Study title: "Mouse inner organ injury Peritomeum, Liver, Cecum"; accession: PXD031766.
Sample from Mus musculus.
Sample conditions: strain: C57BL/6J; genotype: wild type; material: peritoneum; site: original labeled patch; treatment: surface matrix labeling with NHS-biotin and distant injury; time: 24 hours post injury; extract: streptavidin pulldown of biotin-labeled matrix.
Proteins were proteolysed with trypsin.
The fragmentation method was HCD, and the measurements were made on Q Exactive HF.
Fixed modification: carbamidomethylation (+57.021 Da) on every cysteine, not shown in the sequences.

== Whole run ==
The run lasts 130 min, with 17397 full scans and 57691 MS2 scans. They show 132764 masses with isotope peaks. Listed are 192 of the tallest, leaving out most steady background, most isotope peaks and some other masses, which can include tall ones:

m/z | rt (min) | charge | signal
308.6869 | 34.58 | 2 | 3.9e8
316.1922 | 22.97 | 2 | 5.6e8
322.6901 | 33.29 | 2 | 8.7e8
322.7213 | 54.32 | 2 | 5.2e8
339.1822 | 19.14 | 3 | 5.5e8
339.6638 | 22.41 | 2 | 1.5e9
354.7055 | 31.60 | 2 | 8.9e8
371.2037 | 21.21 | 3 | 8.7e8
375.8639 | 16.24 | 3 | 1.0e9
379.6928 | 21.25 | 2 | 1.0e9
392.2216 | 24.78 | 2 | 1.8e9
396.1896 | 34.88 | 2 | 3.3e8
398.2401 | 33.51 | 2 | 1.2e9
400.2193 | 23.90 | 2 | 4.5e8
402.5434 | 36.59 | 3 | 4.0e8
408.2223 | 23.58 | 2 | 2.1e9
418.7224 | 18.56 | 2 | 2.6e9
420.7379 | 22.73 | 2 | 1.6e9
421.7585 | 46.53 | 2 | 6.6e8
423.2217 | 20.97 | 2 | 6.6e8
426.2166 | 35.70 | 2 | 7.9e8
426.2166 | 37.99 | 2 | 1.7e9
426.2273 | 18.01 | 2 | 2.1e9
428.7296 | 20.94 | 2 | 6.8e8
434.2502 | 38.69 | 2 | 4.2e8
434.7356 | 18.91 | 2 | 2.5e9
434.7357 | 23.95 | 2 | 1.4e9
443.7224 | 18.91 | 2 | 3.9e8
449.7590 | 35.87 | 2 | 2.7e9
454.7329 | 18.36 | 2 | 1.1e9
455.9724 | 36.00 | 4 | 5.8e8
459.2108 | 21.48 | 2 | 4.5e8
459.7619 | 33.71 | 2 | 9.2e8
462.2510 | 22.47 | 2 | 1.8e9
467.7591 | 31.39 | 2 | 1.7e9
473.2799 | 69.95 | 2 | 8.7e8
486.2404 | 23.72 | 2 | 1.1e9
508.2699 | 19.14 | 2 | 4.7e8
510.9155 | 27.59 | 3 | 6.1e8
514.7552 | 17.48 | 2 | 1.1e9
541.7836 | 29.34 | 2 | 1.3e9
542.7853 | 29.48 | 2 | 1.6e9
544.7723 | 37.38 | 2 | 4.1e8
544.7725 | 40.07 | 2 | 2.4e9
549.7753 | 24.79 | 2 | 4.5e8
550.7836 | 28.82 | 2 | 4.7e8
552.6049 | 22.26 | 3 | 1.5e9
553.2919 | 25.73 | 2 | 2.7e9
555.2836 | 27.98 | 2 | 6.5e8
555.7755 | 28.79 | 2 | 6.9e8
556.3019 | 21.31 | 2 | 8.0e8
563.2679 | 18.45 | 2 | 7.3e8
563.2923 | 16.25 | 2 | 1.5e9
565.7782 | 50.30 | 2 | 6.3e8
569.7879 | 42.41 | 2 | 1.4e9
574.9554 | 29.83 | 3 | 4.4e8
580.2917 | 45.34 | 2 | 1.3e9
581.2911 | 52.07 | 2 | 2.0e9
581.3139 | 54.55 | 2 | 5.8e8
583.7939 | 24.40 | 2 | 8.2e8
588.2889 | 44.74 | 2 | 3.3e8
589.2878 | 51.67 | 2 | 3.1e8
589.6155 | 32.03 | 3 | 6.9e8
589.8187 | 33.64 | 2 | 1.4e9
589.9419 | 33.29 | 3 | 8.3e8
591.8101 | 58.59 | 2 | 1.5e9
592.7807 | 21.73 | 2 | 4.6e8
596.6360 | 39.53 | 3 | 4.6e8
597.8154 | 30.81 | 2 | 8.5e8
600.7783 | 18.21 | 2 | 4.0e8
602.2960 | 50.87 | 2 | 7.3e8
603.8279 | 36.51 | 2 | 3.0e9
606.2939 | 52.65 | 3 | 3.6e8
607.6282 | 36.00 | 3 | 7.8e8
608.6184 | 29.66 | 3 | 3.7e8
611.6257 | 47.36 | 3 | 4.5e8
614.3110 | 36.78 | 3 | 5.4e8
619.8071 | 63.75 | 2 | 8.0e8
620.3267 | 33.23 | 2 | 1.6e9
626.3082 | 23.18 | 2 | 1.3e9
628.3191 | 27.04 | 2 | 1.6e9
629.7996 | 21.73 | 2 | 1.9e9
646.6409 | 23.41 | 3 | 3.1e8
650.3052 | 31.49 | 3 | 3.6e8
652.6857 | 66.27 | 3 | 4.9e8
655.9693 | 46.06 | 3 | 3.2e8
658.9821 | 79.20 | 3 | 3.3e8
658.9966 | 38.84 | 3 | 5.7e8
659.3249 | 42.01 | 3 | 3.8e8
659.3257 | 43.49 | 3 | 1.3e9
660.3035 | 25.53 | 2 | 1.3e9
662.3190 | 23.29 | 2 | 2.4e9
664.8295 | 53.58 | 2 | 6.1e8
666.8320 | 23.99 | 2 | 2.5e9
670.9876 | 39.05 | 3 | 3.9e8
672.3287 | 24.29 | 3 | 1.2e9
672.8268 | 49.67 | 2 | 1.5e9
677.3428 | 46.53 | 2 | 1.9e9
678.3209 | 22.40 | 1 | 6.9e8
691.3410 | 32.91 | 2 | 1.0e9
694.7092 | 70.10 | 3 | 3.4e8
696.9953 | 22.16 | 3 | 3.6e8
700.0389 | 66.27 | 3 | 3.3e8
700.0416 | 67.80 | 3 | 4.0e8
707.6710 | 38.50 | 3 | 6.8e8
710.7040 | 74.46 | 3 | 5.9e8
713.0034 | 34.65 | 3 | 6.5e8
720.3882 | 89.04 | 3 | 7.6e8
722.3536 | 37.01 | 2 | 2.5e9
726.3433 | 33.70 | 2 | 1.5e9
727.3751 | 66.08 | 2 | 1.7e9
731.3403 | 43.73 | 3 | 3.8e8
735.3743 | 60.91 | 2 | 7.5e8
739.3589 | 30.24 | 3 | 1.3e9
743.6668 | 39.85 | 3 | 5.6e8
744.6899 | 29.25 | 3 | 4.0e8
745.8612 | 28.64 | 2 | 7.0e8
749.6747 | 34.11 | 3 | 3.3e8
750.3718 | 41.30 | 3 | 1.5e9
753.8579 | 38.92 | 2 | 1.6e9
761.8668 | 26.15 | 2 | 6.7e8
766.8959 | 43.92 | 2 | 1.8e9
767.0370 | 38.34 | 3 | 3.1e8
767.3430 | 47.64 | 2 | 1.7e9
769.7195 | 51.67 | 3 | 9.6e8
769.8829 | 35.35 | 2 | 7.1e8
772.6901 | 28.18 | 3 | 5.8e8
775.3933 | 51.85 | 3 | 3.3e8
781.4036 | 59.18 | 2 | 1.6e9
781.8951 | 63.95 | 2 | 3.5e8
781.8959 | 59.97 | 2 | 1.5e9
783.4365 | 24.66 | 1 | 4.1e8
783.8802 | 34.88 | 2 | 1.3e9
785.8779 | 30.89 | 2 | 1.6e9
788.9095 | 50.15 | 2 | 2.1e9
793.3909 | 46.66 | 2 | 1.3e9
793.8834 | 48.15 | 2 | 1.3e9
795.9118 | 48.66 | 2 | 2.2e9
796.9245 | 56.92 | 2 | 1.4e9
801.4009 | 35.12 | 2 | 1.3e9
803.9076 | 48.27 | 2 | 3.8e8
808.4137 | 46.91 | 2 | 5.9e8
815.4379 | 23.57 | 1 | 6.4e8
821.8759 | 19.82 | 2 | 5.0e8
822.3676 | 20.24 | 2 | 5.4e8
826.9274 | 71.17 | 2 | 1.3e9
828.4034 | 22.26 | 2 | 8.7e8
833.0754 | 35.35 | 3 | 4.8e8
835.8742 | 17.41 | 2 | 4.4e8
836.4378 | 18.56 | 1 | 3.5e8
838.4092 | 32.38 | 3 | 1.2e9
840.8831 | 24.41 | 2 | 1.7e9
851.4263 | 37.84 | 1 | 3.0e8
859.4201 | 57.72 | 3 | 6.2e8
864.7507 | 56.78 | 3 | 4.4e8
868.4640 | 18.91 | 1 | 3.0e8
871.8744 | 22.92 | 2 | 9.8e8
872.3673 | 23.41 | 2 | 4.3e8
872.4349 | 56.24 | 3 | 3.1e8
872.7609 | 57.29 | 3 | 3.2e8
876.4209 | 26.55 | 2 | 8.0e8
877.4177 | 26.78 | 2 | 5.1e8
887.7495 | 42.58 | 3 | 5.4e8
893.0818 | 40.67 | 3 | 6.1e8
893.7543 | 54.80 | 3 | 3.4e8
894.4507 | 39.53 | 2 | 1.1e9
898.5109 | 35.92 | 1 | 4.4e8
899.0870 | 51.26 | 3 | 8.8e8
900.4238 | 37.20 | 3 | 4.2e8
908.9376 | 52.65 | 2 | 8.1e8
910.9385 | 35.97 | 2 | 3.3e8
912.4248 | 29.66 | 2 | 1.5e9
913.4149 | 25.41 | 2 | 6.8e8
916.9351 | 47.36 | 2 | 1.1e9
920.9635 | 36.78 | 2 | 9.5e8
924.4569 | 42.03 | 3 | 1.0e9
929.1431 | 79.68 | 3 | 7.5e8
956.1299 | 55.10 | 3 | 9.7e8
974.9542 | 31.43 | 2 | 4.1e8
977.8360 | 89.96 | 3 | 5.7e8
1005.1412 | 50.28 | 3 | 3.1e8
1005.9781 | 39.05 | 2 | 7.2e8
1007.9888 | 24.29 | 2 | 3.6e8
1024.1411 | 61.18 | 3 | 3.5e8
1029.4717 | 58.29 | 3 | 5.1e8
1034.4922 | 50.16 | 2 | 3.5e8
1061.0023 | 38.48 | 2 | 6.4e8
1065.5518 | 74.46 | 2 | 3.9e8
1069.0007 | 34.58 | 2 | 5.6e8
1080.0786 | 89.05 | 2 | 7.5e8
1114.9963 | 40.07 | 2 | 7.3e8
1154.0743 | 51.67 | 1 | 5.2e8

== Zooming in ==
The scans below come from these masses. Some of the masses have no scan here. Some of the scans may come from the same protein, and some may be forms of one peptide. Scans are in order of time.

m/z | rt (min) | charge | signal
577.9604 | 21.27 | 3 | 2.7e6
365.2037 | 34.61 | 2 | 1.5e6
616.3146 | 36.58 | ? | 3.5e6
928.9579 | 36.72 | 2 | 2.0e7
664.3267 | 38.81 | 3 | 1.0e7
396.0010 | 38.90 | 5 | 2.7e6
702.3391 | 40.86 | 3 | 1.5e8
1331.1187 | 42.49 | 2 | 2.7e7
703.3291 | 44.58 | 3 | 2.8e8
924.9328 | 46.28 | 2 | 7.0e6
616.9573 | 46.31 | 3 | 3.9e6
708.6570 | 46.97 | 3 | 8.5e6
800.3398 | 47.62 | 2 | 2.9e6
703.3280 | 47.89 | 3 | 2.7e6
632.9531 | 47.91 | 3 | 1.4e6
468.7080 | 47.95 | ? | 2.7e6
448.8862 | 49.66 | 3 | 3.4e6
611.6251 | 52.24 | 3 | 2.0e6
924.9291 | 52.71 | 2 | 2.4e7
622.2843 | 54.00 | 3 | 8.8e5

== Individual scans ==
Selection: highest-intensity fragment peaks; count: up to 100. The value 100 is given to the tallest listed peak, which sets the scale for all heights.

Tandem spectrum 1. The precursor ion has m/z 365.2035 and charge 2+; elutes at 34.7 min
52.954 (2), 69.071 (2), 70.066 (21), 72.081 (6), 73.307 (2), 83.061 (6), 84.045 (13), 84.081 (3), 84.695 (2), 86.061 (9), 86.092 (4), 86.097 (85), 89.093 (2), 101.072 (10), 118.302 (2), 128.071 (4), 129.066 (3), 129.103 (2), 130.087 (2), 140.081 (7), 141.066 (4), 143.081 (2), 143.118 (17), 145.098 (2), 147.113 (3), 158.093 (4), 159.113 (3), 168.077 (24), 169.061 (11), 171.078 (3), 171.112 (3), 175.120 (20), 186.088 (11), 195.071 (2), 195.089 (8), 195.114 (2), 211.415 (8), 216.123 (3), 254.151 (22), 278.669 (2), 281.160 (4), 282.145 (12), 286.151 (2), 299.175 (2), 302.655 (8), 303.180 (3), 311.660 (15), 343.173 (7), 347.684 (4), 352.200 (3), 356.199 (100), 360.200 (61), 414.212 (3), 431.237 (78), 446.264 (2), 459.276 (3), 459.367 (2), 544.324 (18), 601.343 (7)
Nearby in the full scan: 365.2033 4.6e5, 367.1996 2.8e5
Best hit: QGIAGQR
Confidence in the match: possible
Close rivals: QGLAGQR - possible
I/L variants: identical fragment masses.
Source protein: Collagen alpha-1(I) chain (Col1a1, P11087) (or a close relative)
Fragment assignments (best match): {"y1+": 175.120, "y2+": 303.180, "y3+": 360.200, "y4+": 431.237, "y4++": 216.123, "y5+": 544.324, "y6+": 601.343, "b2+": 186.088, "b3+": 299.175, "y2-NH3+": 286.151, "y3-NH3+": 343.173, "y4-NH3+": 414.212, "b2-H2O+": 168.077, "b2-NH3+": 169.061, "b3-H2O+": 281.160, "b3-NH3+": 282.145, "b4-H2O+": 352.200, "a1+": 101.072, "a2+": 158.093, "precursor-H2O++": 356.199, "internal-AG": 129.066, "internal-GI-CO": 143.118, "internal-GI": 171.112, "imm(Q-NH3)": 84.045, "imm(L/I)": 86.097}

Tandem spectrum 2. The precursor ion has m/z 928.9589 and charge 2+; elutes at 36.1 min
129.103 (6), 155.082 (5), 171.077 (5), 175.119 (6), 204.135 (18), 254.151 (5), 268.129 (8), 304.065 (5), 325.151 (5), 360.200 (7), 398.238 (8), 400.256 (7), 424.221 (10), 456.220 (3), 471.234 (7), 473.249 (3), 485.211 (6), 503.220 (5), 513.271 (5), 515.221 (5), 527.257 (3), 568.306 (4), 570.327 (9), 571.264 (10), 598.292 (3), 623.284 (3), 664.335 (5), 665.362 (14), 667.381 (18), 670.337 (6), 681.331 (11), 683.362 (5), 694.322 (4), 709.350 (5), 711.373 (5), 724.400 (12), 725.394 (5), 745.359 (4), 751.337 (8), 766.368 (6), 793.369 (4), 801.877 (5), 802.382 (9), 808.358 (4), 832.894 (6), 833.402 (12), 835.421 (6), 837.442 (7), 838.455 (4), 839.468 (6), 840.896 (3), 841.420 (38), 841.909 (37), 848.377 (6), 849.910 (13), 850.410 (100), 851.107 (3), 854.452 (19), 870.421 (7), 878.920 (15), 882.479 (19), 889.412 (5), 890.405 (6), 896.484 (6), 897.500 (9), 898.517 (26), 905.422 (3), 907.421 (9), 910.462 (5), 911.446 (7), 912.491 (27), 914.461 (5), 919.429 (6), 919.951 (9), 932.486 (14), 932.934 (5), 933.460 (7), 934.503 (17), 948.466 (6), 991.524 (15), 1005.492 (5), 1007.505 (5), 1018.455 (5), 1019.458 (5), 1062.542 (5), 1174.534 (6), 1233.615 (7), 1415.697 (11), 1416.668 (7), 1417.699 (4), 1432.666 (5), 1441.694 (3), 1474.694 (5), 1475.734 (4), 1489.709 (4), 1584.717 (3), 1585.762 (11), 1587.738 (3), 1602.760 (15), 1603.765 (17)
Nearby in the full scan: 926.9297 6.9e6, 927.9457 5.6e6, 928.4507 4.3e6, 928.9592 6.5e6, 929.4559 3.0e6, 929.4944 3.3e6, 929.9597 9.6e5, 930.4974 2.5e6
Best hit: VGPP[Oxidation]GP[Oxidation]SGNAGPP[Oxidation]GPP[Oxidation]GPVGK
Confidence in the match: likely
Source protein: Collagen alpha-1(I) chain (Col1a1, P11087), if the peptide is right
Fragment assignments: {"y2+": 204.135, "y4+": 400.256, "y6+": 570.327, "y7+": 667.381, "y8+": 724.400, "y9+": 837.442, "y10+": 934.503, "y11+": 991.524, "y12+": 1062.542, "y14+": 1233.615, "y18+": 1603.765, "y18++": 802.382, "b3+": 254.151, "b5+": 424.221, "b8+": 681.331, "y16-H2O+": 1415.697, "y16-NH3+": 1416.668, "y18-H2O+": 1585.762, "y18-H2O++": 793.369, "y19-H2O++": 841.909, "y20-H2O++": 870.421, "b10-H2O+": 848.377, "b11-H2O+": 905.422, "a2+": 129.103, "precursor-H2O++": 919.951, "internal-GPP[Oxidation]": 268.129, "internal-GPP[Oxidation]G": 325.151}

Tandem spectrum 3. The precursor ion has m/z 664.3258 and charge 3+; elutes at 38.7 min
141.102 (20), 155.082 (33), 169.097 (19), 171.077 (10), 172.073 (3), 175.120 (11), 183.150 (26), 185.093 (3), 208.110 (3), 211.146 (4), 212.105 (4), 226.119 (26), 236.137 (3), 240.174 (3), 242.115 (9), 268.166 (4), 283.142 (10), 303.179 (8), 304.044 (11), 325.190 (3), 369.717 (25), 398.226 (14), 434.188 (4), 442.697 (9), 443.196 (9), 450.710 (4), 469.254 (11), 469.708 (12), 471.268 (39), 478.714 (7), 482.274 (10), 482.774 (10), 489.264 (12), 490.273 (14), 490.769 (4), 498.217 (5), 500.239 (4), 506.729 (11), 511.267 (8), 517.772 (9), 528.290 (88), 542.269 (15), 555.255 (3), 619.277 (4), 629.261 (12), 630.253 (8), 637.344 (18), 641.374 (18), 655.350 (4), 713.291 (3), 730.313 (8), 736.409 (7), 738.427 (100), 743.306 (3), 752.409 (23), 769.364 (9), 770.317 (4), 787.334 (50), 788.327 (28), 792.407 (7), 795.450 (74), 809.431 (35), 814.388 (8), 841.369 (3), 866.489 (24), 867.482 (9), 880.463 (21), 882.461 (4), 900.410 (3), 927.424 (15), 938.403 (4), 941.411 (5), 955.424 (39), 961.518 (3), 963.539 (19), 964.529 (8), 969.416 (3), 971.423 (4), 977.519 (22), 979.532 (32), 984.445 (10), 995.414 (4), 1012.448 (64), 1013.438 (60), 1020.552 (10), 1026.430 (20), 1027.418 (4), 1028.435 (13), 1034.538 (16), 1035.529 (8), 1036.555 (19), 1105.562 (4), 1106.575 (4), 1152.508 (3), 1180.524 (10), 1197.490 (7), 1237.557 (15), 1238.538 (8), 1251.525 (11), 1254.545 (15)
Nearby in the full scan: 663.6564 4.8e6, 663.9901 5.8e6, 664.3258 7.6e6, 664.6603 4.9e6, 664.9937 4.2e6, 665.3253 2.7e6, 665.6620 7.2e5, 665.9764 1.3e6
Best hit: NGDRGETGPAGP[Oxidation]AGPIGPAGAR
Confidence in the match: likely
Source protein: Collagen alpha-1(I) chain (Col1a1, P11087), if the peptide is right
Fragment assignments: {"y1+": 175.120, "y3+": 303.179, "y5+": 471.268, "y5++": 236.137, "y6+": 528.290, "y7+": 641.374, "y8+": 738.427, "y8++": 369.717, "y9+": 795.450, "y9++": 398.226, "y10+": 866.489, "y11+": 979.532, "y11++": 490.273, "y12+": 1036.555, "b2+": 172.073, "b4+": 443.196, "b6+": 629.261, "b7+": 730.313, "b8+": 787.334, "b9++": 442.697, "b10+": 955.424, "b11+": 1012.448, "b11++": 506.729, "y6-NH3+": 511.267, "b7-NH3+": 713.291, "b9-NH3++": 434.188, "b10-NH3+": 938.403, "b10-NH3++": 469.708, "b11-NH3+": 995.414, "b11-NH3++": 498.217, "a10+": 927.424, "a11+": 984.445, "internal-PA-CO": 141.102, "internal-GP": 155.082, "internal-PA": 169.097, "internal-GP[Oxidation]": 171.077, "internal-PI-CO": 183.150, "internal-P[Oxidation]A": 185.093, "internal-PI": 211.146, "internal-GPA": 226.119, "internal-AGP[Oxidation]": 242.115, "internal-GPI": 268.166, "internal-GPAG": 283.142, "internal-GPIG": 325.190}

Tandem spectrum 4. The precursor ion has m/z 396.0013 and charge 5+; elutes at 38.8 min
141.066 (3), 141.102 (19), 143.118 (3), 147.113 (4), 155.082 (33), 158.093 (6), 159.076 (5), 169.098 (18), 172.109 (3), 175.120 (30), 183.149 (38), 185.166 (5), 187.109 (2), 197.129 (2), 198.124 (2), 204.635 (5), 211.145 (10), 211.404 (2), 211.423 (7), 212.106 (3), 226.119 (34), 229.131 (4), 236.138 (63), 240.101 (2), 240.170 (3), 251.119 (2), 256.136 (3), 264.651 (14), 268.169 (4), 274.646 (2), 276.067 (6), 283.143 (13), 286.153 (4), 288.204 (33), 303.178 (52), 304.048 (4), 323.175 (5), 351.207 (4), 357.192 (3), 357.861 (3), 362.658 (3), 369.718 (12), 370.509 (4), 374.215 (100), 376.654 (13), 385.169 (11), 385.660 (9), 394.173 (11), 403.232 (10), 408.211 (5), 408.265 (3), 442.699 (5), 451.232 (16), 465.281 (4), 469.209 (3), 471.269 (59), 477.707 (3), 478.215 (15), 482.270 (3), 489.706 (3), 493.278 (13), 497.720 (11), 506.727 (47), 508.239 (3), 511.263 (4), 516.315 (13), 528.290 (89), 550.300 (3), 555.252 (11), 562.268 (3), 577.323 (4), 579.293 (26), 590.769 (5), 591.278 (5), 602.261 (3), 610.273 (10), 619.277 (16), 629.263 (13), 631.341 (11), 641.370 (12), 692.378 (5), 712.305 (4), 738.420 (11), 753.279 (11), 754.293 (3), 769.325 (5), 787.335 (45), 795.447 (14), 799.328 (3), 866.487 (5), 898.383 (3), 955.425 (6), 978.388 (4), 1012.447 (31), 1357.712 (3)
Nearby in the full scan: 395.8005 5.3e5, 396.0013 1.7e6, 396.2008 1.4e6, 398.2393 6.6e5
Best hit: NGDRGETGPAGPAGPIGPAGAR as its M+1 isotope
Confidence in the match: confident
Source protein: Collagen alpha-1(I) chain (Col1a1, P11087)
Fragment assignments: {"y1+": 175.120, "y3+": 303.178, "y4+": 374.215, "y5+": 471.269, "y5++": 236.138, "y6+": 528.290, "y6++": 264.651, "y7+": 641.370, "y8+": 738.420, "y8++": 369.718, "y9+": 795.447, "y10+": 866.487, "y11++": 482.270, "b6+": 629.263, "b8+": 787.335, "b8++": 394.173, "b9++": 442.699, "b10+": 955.425, "b10++": 478.215, "b11+": 1012.447, "b11++": 506.727, "b12++": 555.252, "b13++": 590.769, "b14++": 619.277, "y1-NH3+": 158.093, "y2-NH3+": 229.131, "y3-NH3+": 286.153, "y4-NH3+": 357.192, "y6-NH3+": 511.263, "y6-NH3++": 256.136, "b7-H2O+": 712.305, "b8-H2O+": 769.325, "b8-H2O++": 385.169, "b8-NH3++": 385.660, "b10-H2O++": 469.209, "b11-H2O++": 497.720, "b14-H2O++": 610.273, "internal-TG-H2O": 141.066, "internal-PA-CO": 141.102, "internal-GP": 155.082, "internal-TG": 159.076, "internal-PA": 169.098, "internal-PI-CO": 183.149, "internal-PI": 211.145, "internal-GPA": 226.119, "internal-GPAG": 283.143, "internal-PAGPAG": 451.232, "internal-PAGPIG": 493.278}

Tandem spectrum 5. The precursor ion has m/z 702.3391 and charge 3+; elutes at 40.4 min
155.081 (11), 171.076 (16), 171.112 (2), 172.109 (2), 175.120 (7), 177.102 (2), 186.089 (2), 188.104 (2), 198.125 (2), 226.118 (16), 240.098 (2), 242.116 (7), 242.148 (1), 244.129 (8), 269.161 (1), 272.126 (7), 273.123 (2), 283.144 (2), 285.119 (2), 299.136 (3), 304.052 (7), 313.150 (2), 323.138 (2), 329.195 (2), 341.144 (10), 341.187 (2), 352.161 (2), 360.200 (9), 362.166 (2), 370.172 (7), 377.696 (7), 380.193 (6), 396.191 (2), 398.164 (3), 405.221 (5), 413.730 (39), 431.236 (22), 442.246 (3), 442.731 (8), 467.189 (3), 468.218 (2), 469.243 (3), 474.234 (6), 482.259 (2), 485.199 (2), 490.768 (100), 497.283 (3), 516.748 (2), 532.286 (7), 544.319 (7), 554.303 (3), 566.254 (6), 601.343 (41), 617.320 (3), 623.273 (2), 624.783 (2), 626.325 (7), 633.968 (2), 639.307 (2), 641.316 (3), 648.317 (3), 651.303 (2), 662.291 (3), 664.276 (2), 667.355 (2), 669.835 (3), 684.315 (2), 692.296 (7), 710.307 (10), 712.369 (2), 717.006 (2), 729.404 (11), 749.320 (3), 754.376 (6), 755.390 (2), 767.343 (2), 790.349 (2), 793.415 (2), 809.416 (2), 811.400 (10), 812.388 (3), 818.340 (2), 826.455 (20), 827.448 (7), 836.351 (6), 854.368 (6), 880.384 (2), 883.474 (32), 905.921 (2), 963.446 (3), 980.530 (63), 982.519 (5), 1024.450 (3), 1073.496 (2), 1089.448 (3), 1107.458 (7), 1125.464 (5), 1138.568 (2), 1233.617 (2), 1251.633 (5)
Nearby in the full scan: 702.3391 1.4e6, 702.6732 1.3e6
Best hit: GSPGADGPAGSP[Oxidation]GTPGPQGIAGQR
Confidence in the match: likely
Source protein: Collagen alpha-1(I) chain (Col1a1, P11087), if the peptide is right
Fragment assignments: {"y1+": 175.120, "y3+": 360.200, "y4+": 431.236, "y5+": 544.319, "y6+": 601.343, "y7+": 729.404, "y8+": 826.455, "y8++": 413.730, "y9+": 883.474, "y9++": 442.246, "y10+": 980.530, "y10++": 490.768, "y13+": 1251.633, "y13++": 626.325, "y14++": 669.835, "b3+": 242.116, "b4+": 299.136, "b5+": 370.172, "b6+": 485.199, "b9+": 710.307, "b10+": 767.343, "b11+": 854.368, "b13+": 1024.450, "b14+": 1125.464, "y7-NH3+": 712.369, "y8-NH3+": 809.416, "y8-NH3++": 405.221, "y10-NH3++": 482.259, "y11-H2O++": 532.286, "y13-H2O+": 1233.617, "y13-H2O++": 617.320, "b5-H2O+": 352.161, "b6-H2O+": 467.189, "b9-H2O+": 692.296, "b10-H2O+": 749.320, "b11-H2O+": 836.351, "b14-H2O+": 1107.458, "internal-PG": 155.081, "internal-P[Oxidation]G": 171.076, "internal-GI": 171.112, "internal-QG": 186.089, "internal-PQ-CO": 198.125, "internal-PQ": 226.118, "internal-GIA": 242.148, "internal-P[Oxidation]GT": 272.126, "internal-SPGA": 313.150, "internal-PGAD": 341.144, "internal-PGPQ": 380.193}

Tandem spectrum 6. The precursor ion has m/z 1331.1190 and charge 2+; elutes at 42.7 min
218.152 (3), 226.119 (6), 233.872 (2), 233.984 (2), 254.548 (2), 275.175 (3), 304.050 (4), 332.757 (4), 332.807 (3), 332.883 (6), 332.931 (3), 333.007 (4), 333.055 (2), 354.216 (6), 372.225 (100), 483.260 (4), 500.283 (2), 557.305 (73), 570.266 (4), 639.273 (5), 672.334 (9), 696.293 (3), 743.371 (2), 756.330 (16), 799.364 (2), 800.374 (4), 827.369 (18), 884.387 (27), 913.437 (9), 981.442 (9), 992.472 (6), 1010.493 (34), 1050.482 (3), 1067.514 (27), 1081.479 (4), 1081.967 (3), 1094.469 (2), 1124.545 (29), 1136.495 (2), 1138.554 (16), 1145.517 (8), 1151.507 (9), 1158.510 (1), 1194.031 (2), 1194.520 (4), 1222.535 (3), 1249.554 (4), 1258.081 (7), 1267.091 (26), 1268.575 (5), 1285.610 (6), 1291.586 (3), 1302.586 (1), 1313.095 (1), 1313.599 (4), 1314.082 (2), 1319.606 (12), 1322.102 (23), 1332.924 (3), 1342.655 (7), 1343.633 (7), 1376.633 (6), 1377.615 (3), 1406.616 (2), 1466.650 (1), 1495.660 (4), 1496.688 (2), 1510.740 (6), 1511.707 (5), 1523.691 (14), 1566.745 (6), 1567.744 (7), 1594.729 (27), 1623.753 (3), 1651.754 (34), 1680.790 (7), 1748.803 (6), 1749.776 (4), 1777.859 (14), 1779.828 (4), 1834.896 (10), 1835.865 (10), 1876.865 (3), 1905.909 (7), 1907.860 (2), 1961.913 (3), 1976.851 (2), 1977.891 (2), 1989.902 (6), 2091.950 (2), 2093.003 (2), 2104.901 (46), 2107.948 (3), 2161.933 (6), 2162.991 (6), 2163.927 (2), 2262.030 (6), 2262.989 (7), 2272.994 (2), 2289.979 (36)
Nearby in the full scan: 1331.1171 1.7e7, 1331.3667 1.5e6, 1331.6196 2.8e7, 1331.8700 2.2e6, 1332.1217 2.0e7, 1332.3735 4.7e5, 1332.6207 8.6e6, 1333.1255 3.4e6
Best hit: GAP[Oxidation]GDRGEAGPP[Oxidation]GPAGFAGPP[Oxidation]GADGQPGAK
Confidence in the match: possible
Source protein: Collagen alpha-1(I) chain (Col1a1, P11087), if the peptide is right
Fragment assignments: {"y2+": 218.152, "y3+": 275.175, "y4+": 372.225, "y5+": 500.283, "y6+": 557.305, "y7+": 672.334, "y8+": 743.371, "y9+": 800.374, "y10+": 913.437, "y11+": 1010.493, "y12+": 1067.514, "y13+": 1138.554, "y14+": 1285.610, "y15+": 1342.655, "y17+": 1510.740, "y18+": 1567.744, "y19+": 1680.790, "y20+": 1777.859, "y21+": 1834.896, "y22+": 1905.909, "y24+": 2091.950, "y25++": 1124.545, "y28++": 1267.091, "y29++": 1302.586, "b6+": 570.266, "b8+": 756.330, "b9+": 827.369, "b10+": 884.387, "b11+": 981.442, "b12+": 1094.469, "b13+": 1151.507, "b15+": 1319.606, "b16+": 1376.633, "b17+": 1523.691, "b18+": 1594.729, "b19+": 1651.754, "b20+": 1748.803, "b23+": 1989.902, "b24+": 2104.901, "b25+": 2161.933, "b25++": 1081.479, "b26+": 2289.979, "b26++": 1145.517, "b27++": 1194.031, "b28++": 1222.535, "b29++": 1258.081, "y4-H2O+": 354.216, "y5-NH3+": 483.260, "y11-H2O+": 992.472, "y12-NH3+": 1050.482, "y14-NH3+": 1268.575, "b26-NH3+": 2272.994, "b26-H2O++": 1136.495, "b29-NH3++": 1249.554, "a19+": 1623.753, "a23+": 1961.913, "a26+": 2262.030, "precursor-H2O++": 1322.102, "internal-QP": 226.119}

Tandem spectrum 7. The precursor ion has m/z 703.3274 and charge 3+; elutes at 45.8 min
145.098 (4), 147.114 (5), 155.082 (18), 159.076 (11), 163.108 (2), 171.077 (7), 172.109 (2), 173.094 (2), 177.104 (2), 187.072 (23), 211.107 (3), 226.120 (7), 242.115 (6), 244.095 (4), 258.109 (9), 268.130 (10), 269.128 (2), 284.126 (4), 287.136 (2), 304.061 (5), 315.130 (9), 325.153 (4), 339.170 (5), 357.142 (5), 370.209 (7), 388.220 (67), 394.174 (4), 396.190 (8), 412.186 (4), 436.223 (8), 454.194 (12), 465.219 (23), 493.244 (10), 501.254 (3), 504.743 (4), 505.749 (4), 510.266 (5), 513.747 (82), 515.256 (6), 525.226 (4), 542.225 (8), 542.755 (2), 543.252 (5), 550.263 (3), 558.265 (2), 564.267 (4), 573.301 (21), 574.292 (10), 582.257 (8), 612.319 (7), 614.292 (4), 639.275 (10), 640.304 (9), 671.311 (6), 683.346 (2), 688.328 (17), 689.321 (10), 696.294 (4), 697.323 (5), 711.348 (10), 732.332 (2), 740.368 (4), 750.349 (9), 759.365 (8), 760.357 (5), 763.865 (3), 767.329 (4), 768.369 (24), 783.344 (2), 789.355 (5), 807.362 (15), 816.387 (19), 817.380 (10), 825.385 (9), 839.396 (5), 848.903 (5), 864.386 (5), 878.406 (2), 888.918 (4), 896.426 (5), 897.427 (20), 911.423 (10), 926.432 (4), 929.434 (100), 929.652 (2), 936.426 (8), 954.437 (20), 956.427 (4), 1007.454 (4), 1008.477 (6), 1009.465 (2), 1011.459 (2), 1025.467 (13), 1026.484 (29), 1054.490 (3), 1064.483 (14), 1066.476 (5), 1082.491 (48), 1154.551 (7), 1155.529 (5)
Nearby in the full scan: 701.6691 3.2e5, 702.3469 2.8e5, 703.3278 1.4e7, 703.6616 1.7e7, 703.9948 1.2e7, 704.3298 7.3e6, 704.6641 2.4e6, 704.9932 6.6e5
Best hit: GEAGPP[Oxidation]GPAGFAGPP[Oxidation]GADGQP[Oxidation]GAK
Confidence in the match: likely
Source protein: Collagen alpha-1(I) chain (Col1a1, P11087), if the peptide is right
Fragment assignments: {"y1+": 147.114, "y4+": 388.220, "y6+": 573.301, "y7+": 688.328, "y8+": 759.365, "y9+": 816.387, "y10+": 929.434, "y10++": 465.219, "y11+": 1026.484, "y11++": 513.747, "y13+": 1154.551, "y17++": 763.865, "y19++": 848.903, "y20++": 897.427, "b2+": 187.072, "b3+": 258.109, "b4+": 315.130, "b5+": 412.186, "b6+": 525.226, "b7+": 582.257, "b9+": 750.349, "b10+": 807.362, "b11+": 954.437, "b12+": 1025.467, "b13+": 1082.491, "y4-H2O+": 370.209, "y10-H2O+": 911.423, "y11-H2O+": 1008.477, "y11-NH3+": 1009.465, "y11-H2O++": 504.743, "y12-NH3+": 1066.476, "y20-NH3++": 888.918, "b5-H2O+": 394.174, "b9-H2O+": 732.332, "b10-H2O+": 789.355, "b11-H2O+": 936.426, "b12-H2O+": 1007.454, "b13-H2O+": 1064.483, "a2+": 159.076, "a4+": 287.136, "precursor-H2O+++": 697.323, "precursor++": 1054.490, "internal-GP": 155.082, "internal-P[Oxidation]G": 171.077, "internal-PP[Oxidation]": 211.107, "internal-AGP": 226.120, "internal-QP[Oxidation]": 242.115, "internal-GAD": 244.095, "internal-GPP[Oxidation]": 268.130, "internal-GPP[Oxidation]G": 325.153, "internal-AGPP[Oxidation]": 339.170, "internal-P[Oxidation]GAD": 357.142, "internal-P[Oxidation]GPAG": 396.190, "internal-PP[Oxidation]GPA": 436.223, "internal-PP[Oxidation]GAD": 454.194, "internal-PP[Oxidation]GPAG": 493.244, "internal-P[Oxidation]GADGQ": 542.225}

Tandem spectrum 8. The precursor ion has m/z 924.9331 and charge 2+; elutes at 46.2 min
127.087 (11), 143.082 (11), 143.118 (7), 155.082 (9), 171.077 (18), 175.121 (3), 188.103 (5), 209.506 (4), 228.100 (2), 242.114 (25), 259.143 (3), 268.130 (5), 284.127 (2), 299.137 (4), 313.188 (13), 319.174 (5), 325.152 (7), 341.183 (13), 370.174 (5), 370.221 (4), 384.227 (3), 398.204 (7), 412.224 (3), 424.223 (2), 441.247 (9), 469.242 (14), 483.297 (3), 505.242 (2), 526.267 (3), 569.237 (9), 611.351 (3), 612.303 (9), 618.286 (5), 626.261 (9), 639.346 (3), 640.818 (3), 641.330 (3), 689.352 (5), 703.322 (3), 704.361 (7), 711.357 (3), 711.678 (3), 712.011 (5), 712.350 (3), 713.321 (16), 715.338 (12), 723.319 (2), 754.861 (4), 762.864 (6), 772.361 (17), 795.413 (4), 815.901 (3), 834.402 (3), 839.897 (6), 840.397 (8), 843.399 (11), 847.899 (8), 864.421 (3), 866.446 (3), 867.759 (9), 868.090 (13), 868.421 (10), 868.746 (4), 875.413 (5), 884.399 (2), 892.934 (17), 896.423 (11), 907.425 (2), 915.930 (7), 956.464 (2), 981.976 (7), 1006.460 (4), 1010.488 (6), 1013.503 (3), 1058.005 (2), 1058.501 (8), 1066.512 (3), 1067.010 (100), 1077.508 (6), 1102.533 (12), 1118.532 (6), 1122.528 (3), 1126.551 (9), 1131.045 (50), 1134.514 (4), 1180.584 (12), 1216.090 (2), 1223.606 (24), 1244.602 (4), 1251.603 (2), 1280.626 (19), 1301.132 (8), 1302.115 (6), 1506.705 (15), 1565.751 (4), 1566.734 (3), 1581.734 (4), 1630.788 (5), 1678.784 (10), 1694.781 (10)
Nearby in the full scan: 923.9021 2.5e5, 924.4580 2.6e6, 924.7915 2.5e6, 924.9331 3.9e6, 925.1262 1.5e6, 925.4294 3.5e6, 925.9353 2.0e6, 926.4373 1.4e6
Best hit: GPP[Oxidation]GPM[Oxidation]GPP[Oxidation]GLAGPP[Oxidation]GESGR
Confidence in the match: possible
Close rivals: GPP[Oxidation]GP[Oxidation]MGPP[Oxidation]GLAGPP[Oxidation]GESGR - unlikely; GP[Oxidation]PGPM[Oxidation]GPP[Oxidation]GLAGPP[Oxidation]GESGR - unlikely
Positional isomers that this scan does not fully resolve.
Source protein: Collagen alpha-1(I) chain (Col1a1, P11087), if the peptide is right
Fragment assignments (best match): {"y1+": 175.121, "y3+": 319.174, "y5+": 505.242, "y6+": 618.286, "y7+": 715.338, "y8+": 772.361, "y9+": 843.399, "y11+": 1013.503, "y12+": 1126.551, "y13+": 1223.606, "y13++": 612.303, "y14+": 1280.626, "y14++": 640.818, "y16++": 762.864, "y17+": 1581.734, "y18+": 1694.781, "y18++": 847.899, "y19++": 896.423, "b2+": 155.082, "b3+": 268.130, "b4+": 325.152, "b6+": 569.237, "b7+": 626.261, "b8+": 723.319, "b11+": 1006.460, "b12+": 1077.508, "y16-H2O+": 1506.705, "y18-CH4SO+": 1630.788, "y18-CH4SO++": 815.901, "y19-CH4SO++": 864.421, "a2+": 127.087, "precursor-CH4SO++": 892.934, "precursor-H2O++": 915.930}

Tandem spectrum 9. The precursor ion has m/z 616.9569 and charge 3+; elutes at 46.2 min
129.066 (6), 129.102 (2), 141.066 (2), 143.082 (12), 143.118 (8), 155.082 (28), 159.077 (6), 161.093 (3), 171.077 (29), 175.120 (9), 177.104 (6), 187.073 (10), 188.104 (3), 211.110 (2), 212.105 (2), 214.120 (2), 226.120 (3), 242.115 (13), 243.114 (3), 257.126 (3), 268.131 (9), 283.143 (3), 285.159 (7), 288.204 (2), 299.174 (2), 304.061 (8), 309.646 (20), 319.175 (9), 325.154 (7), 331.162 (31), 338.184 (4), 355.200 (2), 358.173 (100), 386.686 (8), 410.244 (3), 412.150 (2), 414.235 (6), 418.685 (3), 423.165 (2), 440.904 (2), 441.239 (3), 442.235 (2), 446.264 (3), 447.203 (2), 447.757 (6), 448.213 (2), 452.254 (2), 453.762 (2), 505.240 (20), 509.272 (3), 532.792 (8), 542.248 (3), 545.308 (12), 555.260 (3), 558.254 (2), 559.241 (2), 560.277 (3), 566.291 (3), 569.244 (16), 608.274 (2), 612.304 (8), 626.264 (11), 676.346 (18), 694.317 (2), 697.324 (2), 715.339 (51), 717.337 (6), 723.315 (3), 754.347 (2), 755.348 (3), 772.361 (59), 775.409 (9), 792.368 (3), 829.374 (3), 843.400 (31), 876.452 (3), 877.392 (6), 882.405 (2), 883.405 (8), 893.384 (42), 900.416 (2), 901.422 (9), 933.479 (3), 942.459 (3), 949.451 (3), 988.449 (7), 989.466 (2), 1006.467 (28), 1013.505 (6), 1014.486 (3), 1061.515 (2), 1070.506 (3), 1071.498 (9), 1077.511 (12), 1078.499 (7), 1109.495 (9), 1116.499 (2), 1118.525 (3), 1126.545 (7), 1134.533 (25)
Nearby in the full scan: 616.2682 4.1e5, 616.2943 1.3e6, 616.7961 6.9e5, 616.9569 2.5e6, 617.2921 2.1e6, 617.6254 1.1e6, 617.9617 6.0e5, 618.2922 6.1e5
Best hit: GPP[Oxidation]GPM[Oxidation]GPP[Oxidation]GLAGPP[Oxidation]GESGR
Confidence in the match: possible
Close rivals: GPP[Oxidation]GP[Oxidation]MGPP[Oxidation]GLAGPP[Oxidation]GESGR - unlikely
Positional isomers that this scan does not fully resolve.
Source protein: Collagen alpha-1(I) chain (Col1a1, P11087), if the peptide is right
Fragment assignments (best match): {"y1+": 175.120, "y3+": 319.175, "y4+": 448.213, "y5+": 505.240, "y6++": 309.646, "y7+": 715.339, "y7++": 358.173, "y8+": 772.361, "y8++": 386.686, "y9+": 843.400, "y11+": 1013.505, "y12+": 1126.545, "y13++": 612.304, "b2+": 155.082, "b3+": 268.131, "b4+": 325.154, "b6+": 569.244, "b7+": 626.264, "b8+": 723.315, "b10+": 893.384, "b11+": 1006.467, "b12+": 1077.511, "b13+": 1134.533, "y7-H2O+": 697.324, "y8-H2O+": 754.347, "y12-NH3++": 555.260, "b11-H2O+": 988.449, "b13-H2O+": 1116.499, "internal-AG": 129.066, "internal-P[Oxidation]G-CO": 143.082, "internal-GE-CO": 159.077, "internal-P[Oxidation]G": 171.077, "internal-GE": 187.073, "internal-PP[Oxidation]": 211.110, "internal-AGP": 226.120, "internal-GLAG": 299.174, "internal-P[Oxidation]GLA": 355.200, "internal-PP[Oxidation]GLA": 452.254, "internal-PP[Oxidation]GLAG": 509.272}

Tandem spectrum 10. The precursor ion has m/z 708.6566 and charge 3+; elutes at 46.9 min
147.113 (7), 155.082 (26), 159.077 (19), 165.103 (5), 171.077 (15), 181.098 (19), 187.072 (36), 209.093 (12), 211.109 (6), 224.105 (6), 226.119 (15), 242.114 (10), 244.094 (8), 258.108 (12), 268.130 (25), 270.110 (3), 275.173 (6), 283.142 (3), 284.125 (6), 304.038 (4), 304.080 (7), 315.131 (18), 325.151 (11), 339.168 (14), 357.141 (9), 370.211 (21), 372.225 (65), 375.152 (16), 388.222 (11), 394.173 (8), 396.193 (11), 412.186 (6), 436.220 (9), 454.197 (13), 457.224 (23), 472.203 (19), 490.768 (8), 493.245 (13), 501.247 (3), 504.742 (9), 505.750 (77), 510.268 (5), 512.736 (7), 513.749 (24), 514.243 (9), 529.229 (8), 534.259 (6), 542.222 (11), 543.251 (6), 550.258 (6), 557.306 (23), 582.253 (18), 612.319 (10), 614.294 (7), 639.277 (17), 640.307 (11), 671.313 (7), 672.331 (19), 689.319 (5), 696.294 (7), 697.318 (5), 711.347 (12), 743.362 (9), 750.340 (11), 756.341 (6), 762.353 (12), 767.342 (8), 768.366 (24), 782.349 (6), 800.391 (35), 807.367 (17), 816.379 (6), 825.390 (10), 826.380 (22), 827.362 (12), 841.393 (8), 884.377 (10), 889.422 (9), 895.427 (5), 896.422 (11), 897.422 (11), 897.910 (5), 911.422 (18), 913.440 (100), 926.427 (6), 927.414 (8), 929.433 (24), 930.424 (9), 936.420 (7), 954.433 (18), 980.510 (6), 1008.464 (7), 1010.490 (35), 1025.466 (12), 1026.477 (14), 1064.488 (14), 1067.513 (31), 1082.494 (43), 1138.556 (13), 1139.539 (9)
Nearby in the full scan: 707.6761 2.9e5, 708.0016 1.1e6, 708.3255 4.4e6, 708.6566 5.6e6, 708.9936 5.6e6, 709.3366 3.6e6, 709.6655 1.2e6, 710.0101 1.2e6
Best hit: unidentified

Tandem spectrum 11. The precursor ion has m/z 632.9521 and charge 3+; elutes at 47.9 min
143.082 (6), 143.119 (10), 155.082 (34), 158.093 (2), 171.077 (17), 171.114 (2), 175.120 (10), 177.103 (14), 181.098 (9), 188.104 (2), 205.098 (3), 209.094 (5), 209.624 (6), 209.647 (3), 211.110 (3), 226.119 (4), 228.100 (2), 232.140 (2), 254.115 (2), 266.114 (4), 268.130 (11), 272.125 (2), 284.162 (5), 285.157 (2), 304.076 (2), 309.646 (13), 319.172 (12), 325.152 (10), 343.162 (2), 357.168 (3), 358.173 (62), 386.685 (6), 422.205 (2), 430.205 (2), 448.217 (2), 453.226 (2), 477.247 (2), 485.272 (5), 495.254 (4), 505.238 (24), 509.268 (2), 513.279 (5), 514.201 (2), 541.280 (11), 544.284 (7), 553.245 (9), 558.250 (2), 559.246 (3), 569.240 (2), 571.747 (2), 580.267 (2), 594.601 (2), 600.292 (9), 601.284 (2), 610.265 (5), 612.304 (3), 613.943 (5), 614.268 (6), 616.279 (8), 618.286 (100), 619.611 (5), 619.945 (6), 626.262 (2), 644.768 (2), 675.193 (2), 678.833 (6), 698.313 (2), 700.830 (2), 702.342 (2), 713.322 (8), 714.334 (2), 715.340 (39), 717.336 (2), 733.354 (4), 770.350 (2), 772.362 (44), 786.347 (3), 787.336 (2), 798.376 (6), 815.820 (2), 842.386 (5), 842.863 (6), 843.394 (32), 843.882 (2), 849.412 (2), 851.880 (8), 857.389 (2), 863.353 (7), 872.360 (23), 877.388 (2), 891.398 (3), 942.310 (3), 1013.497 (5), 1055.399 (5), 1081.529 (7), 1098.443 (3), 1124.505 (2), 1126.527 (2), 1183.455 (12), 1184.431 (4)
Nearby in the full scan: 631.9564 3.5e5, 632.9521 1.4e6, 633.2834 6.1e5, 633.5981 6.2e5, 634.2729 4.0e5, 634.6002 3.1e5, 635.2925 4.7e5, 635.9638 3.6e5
Best hit: GP[Oxidation]P[Oxidation]GP[Oxidation]M[Oxidation]GP[Oxidation]P[Oxidation]GLAGPP[Oxidation]GESGR
Confidence in the match: possible
Source protein: Collagen alpha-1(I) chain (Col1a1, P11087), if the peptide is right
Fragment assignments: {"y1+": 175.120, "y2+": 232.140, "y3+": 319.172, "y4+": 448.217, "y5+": 505.238, "y6+": 618.286, "y6++": 309.646, "y7+": 715.340, "y7++": 358.173, "y8+": 772.362, "y8++": 386.685, "y9+": 843.394, "y9++": 422.205, "y11+": 1013.497, "y19+++": 613.943, "b2+": 171.077, "y1-NH3+": 158.093, "y4-H2O+": 430.205, "y7-NH3+": 698.313, "y15-H2O++": 713.322, "y16-NH3++": 770.350, "b3-H2O+": 266.114, "a2+": 143.082, "internal-GL-CO": 143.119, "internal-GP": 155.082, "internal-GL": 171.114, "internal-PP[Oxidation]": 211.110, "internal-AGP": 226.119, "internal-GPP[Oxidation]": 268.130, "internal-P[Oxidation]GL": 284.162, "internal-GPP[Oxidation]G": 325.152}

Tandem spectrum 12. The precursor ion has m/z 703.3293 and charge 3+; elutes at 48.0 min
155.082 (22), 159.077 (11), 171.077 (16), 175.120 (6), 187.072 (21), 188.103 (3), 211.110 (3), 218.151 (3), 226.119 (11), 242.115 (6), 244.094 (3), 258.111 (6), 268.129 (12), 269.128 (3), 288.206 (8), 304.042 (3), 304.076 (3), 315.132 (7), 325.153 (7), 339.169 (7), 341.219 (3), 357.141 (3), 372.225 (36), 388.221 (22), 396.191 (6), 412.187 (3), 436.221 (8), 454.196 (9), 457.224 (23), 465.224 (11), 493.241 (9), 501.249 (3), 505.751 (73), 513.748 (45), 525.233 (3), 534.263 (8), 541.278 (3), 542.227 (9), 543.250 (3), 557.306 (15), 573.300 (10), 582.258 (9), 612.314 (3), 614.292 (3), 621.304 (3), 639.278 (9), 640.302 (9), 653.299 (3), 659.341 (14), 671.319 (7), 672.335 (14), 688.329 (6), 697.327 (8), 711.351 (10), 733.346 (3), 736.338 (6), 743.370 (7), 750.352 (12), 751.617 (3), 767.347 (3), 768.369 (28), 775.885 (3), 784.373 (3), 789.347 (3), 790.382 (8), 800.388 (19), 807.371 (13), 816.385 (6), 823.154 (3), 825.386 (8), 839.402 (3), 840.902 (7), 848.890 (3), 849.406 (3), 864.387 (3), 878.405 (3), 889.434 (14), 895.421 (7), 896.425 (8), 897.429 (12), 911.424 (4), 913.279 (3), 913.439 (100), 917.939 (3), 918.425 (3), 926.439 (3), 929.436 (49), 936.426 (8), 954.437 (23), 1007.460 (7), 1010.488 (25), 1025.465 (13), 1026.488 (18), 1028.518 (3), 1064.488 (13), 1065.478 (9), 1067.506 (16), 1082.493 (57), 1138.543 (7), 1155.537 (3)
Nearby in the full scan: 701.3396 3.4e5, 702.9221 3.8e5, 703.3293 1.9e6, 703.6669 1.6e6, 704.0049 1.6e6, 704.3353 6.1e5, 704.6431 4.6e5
Best hit: GEAGPP[Oxidation]GPAGFAGP[Oxidation]P[Oxidation]GADGQPGAK
Confidence in the match: likely
Close rivals: GEAGP[Oxidation]PGPAGFAGP[Oxidation]P[Oxidation]GADGQPGAK - unlikely
Positional isomers that this scan does not fully resolve.
Source protein: Collagen alpha-1(I) chain (Col1a1, P11087), if the peptide is right
Fragment assignments (best match): {"y2+": 218.151, "y4+": 372.225, "y6+": 557.306, "y7+": 672.335, "y8+": 743.370, "y9+": 800.388, "y10+": 913.439, "y10++": 457.224, "y11+": 1026.488, "y11++": 513.748, "y20++": 897.429, "b2+": 187.072, "b3+": 258.111, "b4+": 315.132, "b5+": 412.187, "b6+": 525.233, "b7+": 582.258, "b9+": 750.352, "b10+": 807.371, "b11+": 954.437, "b12+": 1025.465, "b13+": 1082.493, "y10-H2O+": 895.421, "y10-NH3+": 896.425, "b10-H2O+": 789.347, "b11-H2O+": 936.426, "b12-H2O+": 1007.460, "b13-H2O+": 1064.488, "a2+": 159.077, "a11+": 926.439, "precursor-H2O+++": 697.327, "internal-GP": 155.082, "internal-P[Oxidation]G": 171.077, "internal-PP[Oxidation]": 211.110, "internal-QP": 226.119, "internal-AGP[Oxidation]": 242.115, "internal-GAD": 244.094, "internal-GPP[Oxidation]": 268.129, "internal-GPP[Oxidation]G": 325.153, "internal-AGPP[Oxidation]": 339.169, "internal-P[Oxidation]GAD": 357.141, "internal-P[Oxidation]GPAG": 396.191, "internal-PP[Oxidation]GPA": 436.221, "internal-PP[Oxidation]GPAG": 493.241, "internal-PAGFAG": 501.249}

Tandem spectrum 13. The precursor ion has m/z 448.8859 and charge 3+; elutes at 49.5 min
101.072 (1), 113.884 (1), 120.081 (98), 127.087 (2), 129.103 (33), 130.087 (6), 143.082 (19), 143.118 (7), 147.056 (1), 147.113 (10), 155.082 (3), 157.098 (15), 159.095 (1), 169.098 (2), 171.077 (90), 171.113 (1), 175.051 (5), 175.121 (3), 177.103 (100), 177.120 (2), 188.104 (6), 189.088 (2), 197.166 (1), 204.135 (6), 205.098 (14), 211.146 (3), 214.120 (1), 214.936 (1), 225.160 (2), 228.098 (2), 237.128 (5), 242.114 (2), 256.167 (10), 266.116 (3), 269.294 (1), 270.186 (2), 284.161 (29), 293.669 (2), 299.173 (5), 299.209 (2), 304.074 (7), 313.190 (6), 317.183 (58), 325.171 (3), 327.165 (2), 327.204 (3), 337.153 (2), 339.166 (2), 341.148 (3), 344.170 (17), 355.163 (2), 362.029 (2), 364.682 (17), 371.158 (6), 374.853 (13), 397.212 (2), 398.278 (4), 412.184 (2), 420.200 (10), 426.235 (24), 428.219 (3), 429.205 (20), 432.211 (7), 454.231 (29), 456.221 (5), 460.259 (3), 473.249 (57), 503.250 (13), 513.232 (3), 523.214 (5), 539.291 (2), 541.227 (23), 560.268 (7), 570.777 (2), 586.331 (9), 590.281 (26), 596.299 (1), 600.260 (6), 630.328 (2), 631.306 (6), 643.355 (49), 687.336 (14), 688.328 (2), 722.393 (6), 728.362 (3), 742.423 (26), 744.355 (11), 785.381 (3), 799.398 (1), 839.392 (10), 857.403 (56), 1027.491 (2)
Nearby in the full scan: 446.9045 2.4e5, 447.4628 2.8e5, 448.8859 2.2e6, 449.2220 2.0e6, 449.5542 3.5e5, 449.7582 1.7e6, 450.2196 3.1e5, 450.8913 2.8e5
Best hit: GFP[Oxidation]GLP[Oxidation]GPSGEP[Oxidation]GK
Confidence in the match: likely
Source protein: Collagen alpha-1(I) chain (Col1a1, P11087) (or a close relative), if the peptide is right
Fragment assignments: {"y1+": 147.113, "y2+": 204.135, "y3+": 317.183, "y3++": 159.095, "y5+": 503.250, "y6+": 590.281, "y7+": 687.336, "y7++": 344.170, "y8+": 744.355, "y9+": 857.403, "y9++": 429.205, "y12++": 570.777, "b2+": 205.098, "y1-H2O+": 129.103, "y1-NH3+": 130.087, "y3-H2O+": 299.173, "y4-H2O+": 428.219, "y9-H2O+": 839.392, "y9-H2O++": 420.200, "a2+": 177.103, "internal-GP-CO": 127.087, "internal-P[Oxidation]G-CO": 143.082, "internal-GL-CO": 143.118, "internal-GP": 155.082, "internal-P[Oxidation]G": 171.077, "internal-GL": 171.113, "internal-GPS": 242.114, "internal-P[Oxidation]GL": 284.161, "internal-P[Oxidation]GPS": 355.163, "internal-PSGE": 371.158, "internal-P[Oxidation]GLP[Oxidation]": 397.212, "internal-P[Oxidation]GPSG": 412.184, "internal-P[Oxidation]GLP[Oxidation]G": 454.231, "internal-P[Oxidation]GPSGE": 541.227, "imm(F)": 120.081}

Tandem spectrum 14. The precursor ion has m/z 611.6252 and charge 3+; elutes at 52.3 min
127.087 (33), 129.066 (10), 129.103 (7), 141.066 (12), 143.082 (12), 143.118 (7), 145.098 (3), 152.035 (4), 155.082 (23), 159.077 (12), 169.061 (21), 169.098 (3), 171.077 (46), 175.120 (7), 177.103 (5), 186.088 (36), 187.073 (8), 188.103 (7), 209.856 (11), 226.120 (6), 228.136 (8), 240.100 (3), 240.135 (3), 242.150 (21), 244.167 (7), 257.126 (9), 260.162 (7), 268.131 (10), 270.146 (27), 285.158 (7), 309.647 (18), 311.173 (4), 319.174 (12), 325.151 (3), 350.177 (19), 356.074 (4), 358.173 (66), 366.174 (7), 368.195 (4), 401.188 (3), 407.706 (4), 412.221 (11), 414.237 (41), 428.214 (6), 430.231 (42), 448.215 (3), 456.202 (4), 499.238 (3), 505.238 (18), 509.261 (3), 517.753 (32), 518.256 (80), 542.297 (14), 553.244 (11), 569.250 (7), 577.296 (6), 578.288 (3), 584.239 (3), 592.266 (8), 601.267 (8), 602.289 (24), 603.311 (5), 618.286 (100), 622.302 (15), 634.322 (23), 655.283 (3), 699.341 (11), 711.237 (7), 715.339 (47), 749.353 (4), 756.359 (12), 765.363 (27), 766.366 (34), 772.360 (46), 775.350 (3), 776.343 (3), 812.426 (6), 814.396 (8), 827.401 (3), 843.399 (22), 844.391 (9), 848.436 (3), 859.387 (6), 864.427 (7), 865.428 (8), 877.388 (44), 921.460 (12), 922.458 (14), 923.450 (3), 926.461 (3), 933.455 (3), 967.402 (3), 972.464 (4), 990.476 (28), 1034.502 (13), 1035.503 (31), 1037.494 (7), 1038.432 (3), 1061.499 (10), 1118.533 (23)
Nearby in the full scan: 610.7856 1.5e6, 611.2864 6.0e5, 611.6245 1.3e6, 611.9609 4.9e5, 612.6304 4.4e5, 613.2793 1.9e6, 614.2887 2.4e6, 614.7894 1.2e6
Best hit: GPP[Oxidation]GPMGPP[Oxidation]GLAGPP[Oxidation]GESGR
Confidence in the match: likely
Source protein: Collagen alpha-1(I) chain (Col1a1, P11087), if the peptide is right
Fragment assignments: {"y1+": 175.120, "y3+": 319.174, "y4+": 448.215, "y5+": 505.238, "y6+": 618.286, "y6++": 309.647, "y7+": 715.339, "y7++": 358.173, "y8+": 772.360, "y9+": 843.399, "b2+": 155.082, "b3+": 268.131, "b4+": 325.151, "b6+": 553.244, "b10+": 877.388, "b11+": 990.476, "b13+": 1118.533, "b10-H2O+": 859.387, "b11-H2O+": 972.464, "a2+": 127.087, "a3+": 240.135, "internal-AGP": 226.120, "internal-GLA": 242.150, "internal-P[Oxidation]GLAG": 412.221}

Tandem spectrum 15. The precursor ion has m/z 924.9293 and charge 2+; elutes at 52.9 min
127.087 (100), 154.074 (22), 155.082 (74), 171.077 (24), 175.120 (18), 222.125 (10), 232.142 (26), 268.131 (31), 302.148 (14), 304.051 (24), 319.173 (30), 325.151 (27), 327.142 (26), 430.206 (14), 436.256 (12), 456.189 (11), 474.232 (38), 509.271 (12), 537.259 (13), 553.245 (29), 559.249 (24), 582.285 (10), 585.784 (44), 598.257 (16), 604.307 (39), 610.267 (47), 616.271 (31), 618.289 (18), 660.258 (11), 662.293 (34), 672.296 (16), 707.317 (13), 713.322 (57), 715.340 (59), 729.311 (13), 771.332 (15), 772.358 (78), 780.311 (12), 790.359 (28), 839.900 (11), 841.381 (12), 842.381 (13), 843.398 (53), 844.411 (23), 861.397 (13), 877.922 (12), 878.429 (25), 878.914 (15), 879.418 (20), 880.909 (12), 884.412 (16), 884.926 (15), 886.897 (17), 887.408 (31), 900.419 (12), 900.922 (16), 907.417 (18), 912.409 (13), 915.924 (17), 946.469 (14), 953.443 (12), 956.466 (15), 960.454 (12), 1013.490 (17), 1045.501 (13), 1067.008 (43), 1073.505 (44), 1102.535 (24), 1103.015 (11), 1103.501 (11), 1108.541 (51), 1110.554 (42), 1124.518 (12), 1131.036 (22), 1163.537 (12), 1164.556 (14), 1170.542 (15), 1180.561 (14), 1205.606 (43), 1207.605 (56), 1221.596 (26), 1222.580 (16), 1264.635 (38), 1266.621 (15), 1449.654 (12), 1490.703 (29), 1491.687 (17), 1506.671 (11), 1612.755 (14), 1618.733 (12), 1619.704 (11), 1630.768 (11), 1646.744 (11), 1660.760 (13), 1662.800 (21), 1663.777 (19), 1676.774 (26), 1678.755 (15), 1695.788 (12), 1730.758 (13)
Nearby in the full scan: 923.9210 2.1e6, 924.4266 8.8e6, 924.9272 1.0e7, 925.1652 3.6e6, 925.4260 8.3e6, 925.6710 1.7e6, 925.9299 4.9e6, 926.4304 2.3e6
Best hit: GPP[Oxidation]GP[Oxidation]M[Oxidation]GPPGLAGPP[Oxidation]GESGR
Confidence in the match: unlikely
Close rivals: GP[Oxidation]PGP[Oxidation]M[Oxidation]GPPGLAGPP[Oxidation]GESGR - unlikely; GP[Oxidation]P[Oxidation]GPM[Oxidation]GPPGLAGPP[Oxidation]GESGR - unlikely; GP[Oxidation]P[Oxidation]GP[Oxidation]MGPPGLAGPP[Oxidation]GESGR - unlikely
Positional isomers that this scan does not fully resolve.
Source protein: Collagen alpha-1(I) chain (Col1a1, P11087), if the peptide is right
Fragment assignments (best match): {"y1+": 175.120, "y2+": 232.142, "y3+": 319.173, "y6+": 618.289, "y7+": 715.340, "y8+": 772.358, "y9+": 843.398, "y10+": 956.466, "y11+": 1013.490, "y12+": 1110.554, "y13+": 1207.605, "y13++": 604.307, "y14+": 1264.635, "b2+": 155.082, "b3+": 268.131, "b4+": 325.151, "y3-NH3+": 302.148, "y4-H2O+": 430.206, "y18-H2O+": 1676.774, "y19-H2O++": 887.408, "a2+": 127.087, "precursor-H2O++": 915.924, "internal-PPGLA": 436.256}

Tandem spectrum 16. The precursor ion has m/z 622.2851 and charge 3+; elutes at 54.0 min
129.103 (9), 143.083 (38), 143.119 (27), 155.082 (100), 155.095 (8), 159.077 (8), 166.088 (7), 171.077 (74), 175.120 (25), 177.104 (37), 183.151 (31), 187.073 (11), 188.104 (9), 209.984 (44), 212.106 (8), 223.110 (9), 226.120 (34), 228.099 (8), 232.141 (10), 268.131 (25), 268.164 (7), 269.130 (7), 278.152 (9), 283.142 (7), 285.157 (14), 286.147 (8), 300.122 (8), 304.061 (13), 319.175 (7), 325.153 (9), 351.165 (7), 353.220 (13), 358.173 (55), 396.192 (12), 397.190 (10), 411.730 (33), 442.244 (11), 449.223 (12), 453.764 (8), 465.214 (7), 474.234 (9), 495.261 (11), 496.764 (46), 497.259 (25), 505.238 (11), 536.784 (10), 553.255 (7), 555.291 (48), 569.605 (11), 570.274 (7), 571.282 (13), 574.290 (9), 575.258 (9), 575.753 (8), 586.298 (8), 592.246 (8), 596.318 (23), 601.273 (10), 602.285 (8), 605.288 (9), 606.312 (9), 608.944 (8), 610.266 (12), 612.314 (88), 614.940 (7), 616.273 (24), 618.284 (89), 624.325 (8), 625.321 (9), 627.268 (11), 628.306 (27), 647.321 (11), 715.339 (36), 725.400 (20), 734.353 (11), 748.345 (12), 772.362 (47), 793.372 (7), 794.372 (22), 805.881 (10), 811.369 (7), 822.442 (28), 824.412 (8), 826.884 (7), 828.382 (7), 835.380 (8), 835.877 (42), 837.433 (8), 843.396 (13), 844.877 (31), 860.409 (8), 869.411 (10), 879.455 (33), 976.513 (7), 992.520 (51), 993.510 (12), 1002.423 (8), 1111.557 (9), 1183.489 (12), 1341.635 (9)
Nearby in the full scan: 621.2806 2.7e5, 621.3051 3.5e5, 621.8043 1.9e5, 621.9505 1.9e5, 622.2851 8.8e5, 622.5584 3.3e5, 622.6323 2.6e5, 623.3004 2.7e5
Best hit: GPP[Oxidation]GP[Oxidation]M[Oxidation]GPP[Oxidation]GLAGPP[Oxidation]GESGR
Confidence in the match: unlikely
Source protein: Collagen alpha-1(I) chain (Col1a1, P11087), if the peptide is right
Fragment assignments: {"y1+": 175.120, "y2+": 232.141, "y3+": 319.175, "y5+": 505.238, "y6+": 618.284, "y7+": 715.339, "y7++": 358.173, "y8+": 772.362, "y9+": 843.396, "y13++": 612.314, "b2+": 155.082, "b3+": 268.131, "b4+": 325.153, "internal-AGP": 226.120, "internal-P[Oxidation]GE": 300.122}

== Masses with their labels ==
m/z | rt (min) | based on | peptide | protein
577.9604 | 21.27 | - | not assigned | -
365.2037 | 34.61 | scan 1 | QGIAGQR (I or L uncertain) | Col1a1 (or a close relative)
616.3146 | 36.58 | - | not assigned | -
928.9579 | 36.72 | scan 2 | VGPP[Oxidation]GP[Oxidation]SGNAGPP[Oxidation]GPP[Oxidation]GPVGK (uncertain) | Col1a1, if the peptide is right
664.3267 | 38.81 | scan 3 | NGDRGETGPAGP[Oxidation]AGPIGPAGAR (uncertain) | Col1a1, if the peptide is right
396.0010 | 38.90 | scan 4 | NGDRGETGPAGPAGPIGPAGAR as its M+1 isotope | Col1a1
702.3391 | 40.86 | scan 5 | GSPGADGPAGSP[Oxidation]GTPGPQGIAGQR (uncertain) | Col1a1, if the peptide is right
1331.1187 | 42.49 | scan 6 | GAP[Oxidation]GDRGEAGPP[Oxidation]GPAGFAGPP[Oxidation]GADGQPGAK (uncertain) | Col1a1, if the peptide is right
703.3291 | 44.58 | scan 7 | GEAGPP[Oxidation]GPAGFAGPP[Oxidation]GADGQP[Oxidation]GAK (uncertain) | Col1a1, if the peptide is right
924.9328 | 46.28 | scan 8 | GPP[Oxidation]GPM[Oxidation]GPP[Oxidation]GLAGPP[Oxidation]GESGR (only a guess) | Col1a1, if the peptide is right
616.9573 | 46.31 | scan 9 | GPP[Oxidation]GPM[Oxidation]GPP[Oxidation]GLAGPP[Oxidation]GESGR (only a guess) | Col1a1, if the peptide is right
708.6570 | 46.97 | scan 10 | not assigned | -
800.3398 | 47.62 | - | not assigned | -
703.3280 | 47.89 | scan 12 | GEAGPP[Oxidation]GPAGFAGP[Oxidation]P[Oxidation]GADGQPGAK (uncertain) | Col1a1, if the peptide is right
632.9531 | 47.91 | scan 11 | GP[Oxidation]P[Oxidation]GP[Oxidation]M[Oxidation]GP[Oxidation]P[Oxidation]GLAGPP[Oxidation]GESGR (uncertain) | Col1a1, if the peptide is right
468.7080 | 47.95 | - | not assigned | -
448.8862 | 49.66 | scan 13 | GFP[Oxidation]GLP[Oxidation]GPSGEP[Oxidation]GK (uncertain) | Col1a1 (or a close relative), if the peptide is right
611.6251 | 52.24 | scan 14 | GPP[Oxidation]GPMGPP[Oxidation]GLAGPP[Oxidation]GESGR (uncertain) | Col1a1, if the peptide is right
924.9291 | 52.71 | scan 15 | GPP[Oxidation]GP[Oxidation]M[Oxidation]GPPGLAGPP[Oxidation]GESGR (only a guess) | Col1a1, if the peptide is right
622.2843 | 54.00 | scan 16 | GPP[Oxidation]GP[Oxidation]M[Oxidation]GPP[Oxidation]GLAGPP[Oxidation]GESGR (only a guess) | Col1a1, if the peptide is right

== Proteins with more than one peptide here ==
- Scans 1 and 4: 2 peptides of Collagen alpha-1(I) chain (Col1a1, P11087). These scans cover residues 941-947 and 1052-1073 of its 1453 residues. 1 of the peptides could also come from a close relative. Scans 2, 3, 5, 6, 7, 8, 9, 11, 12, 13, 14, 15 and 16 may belong here too.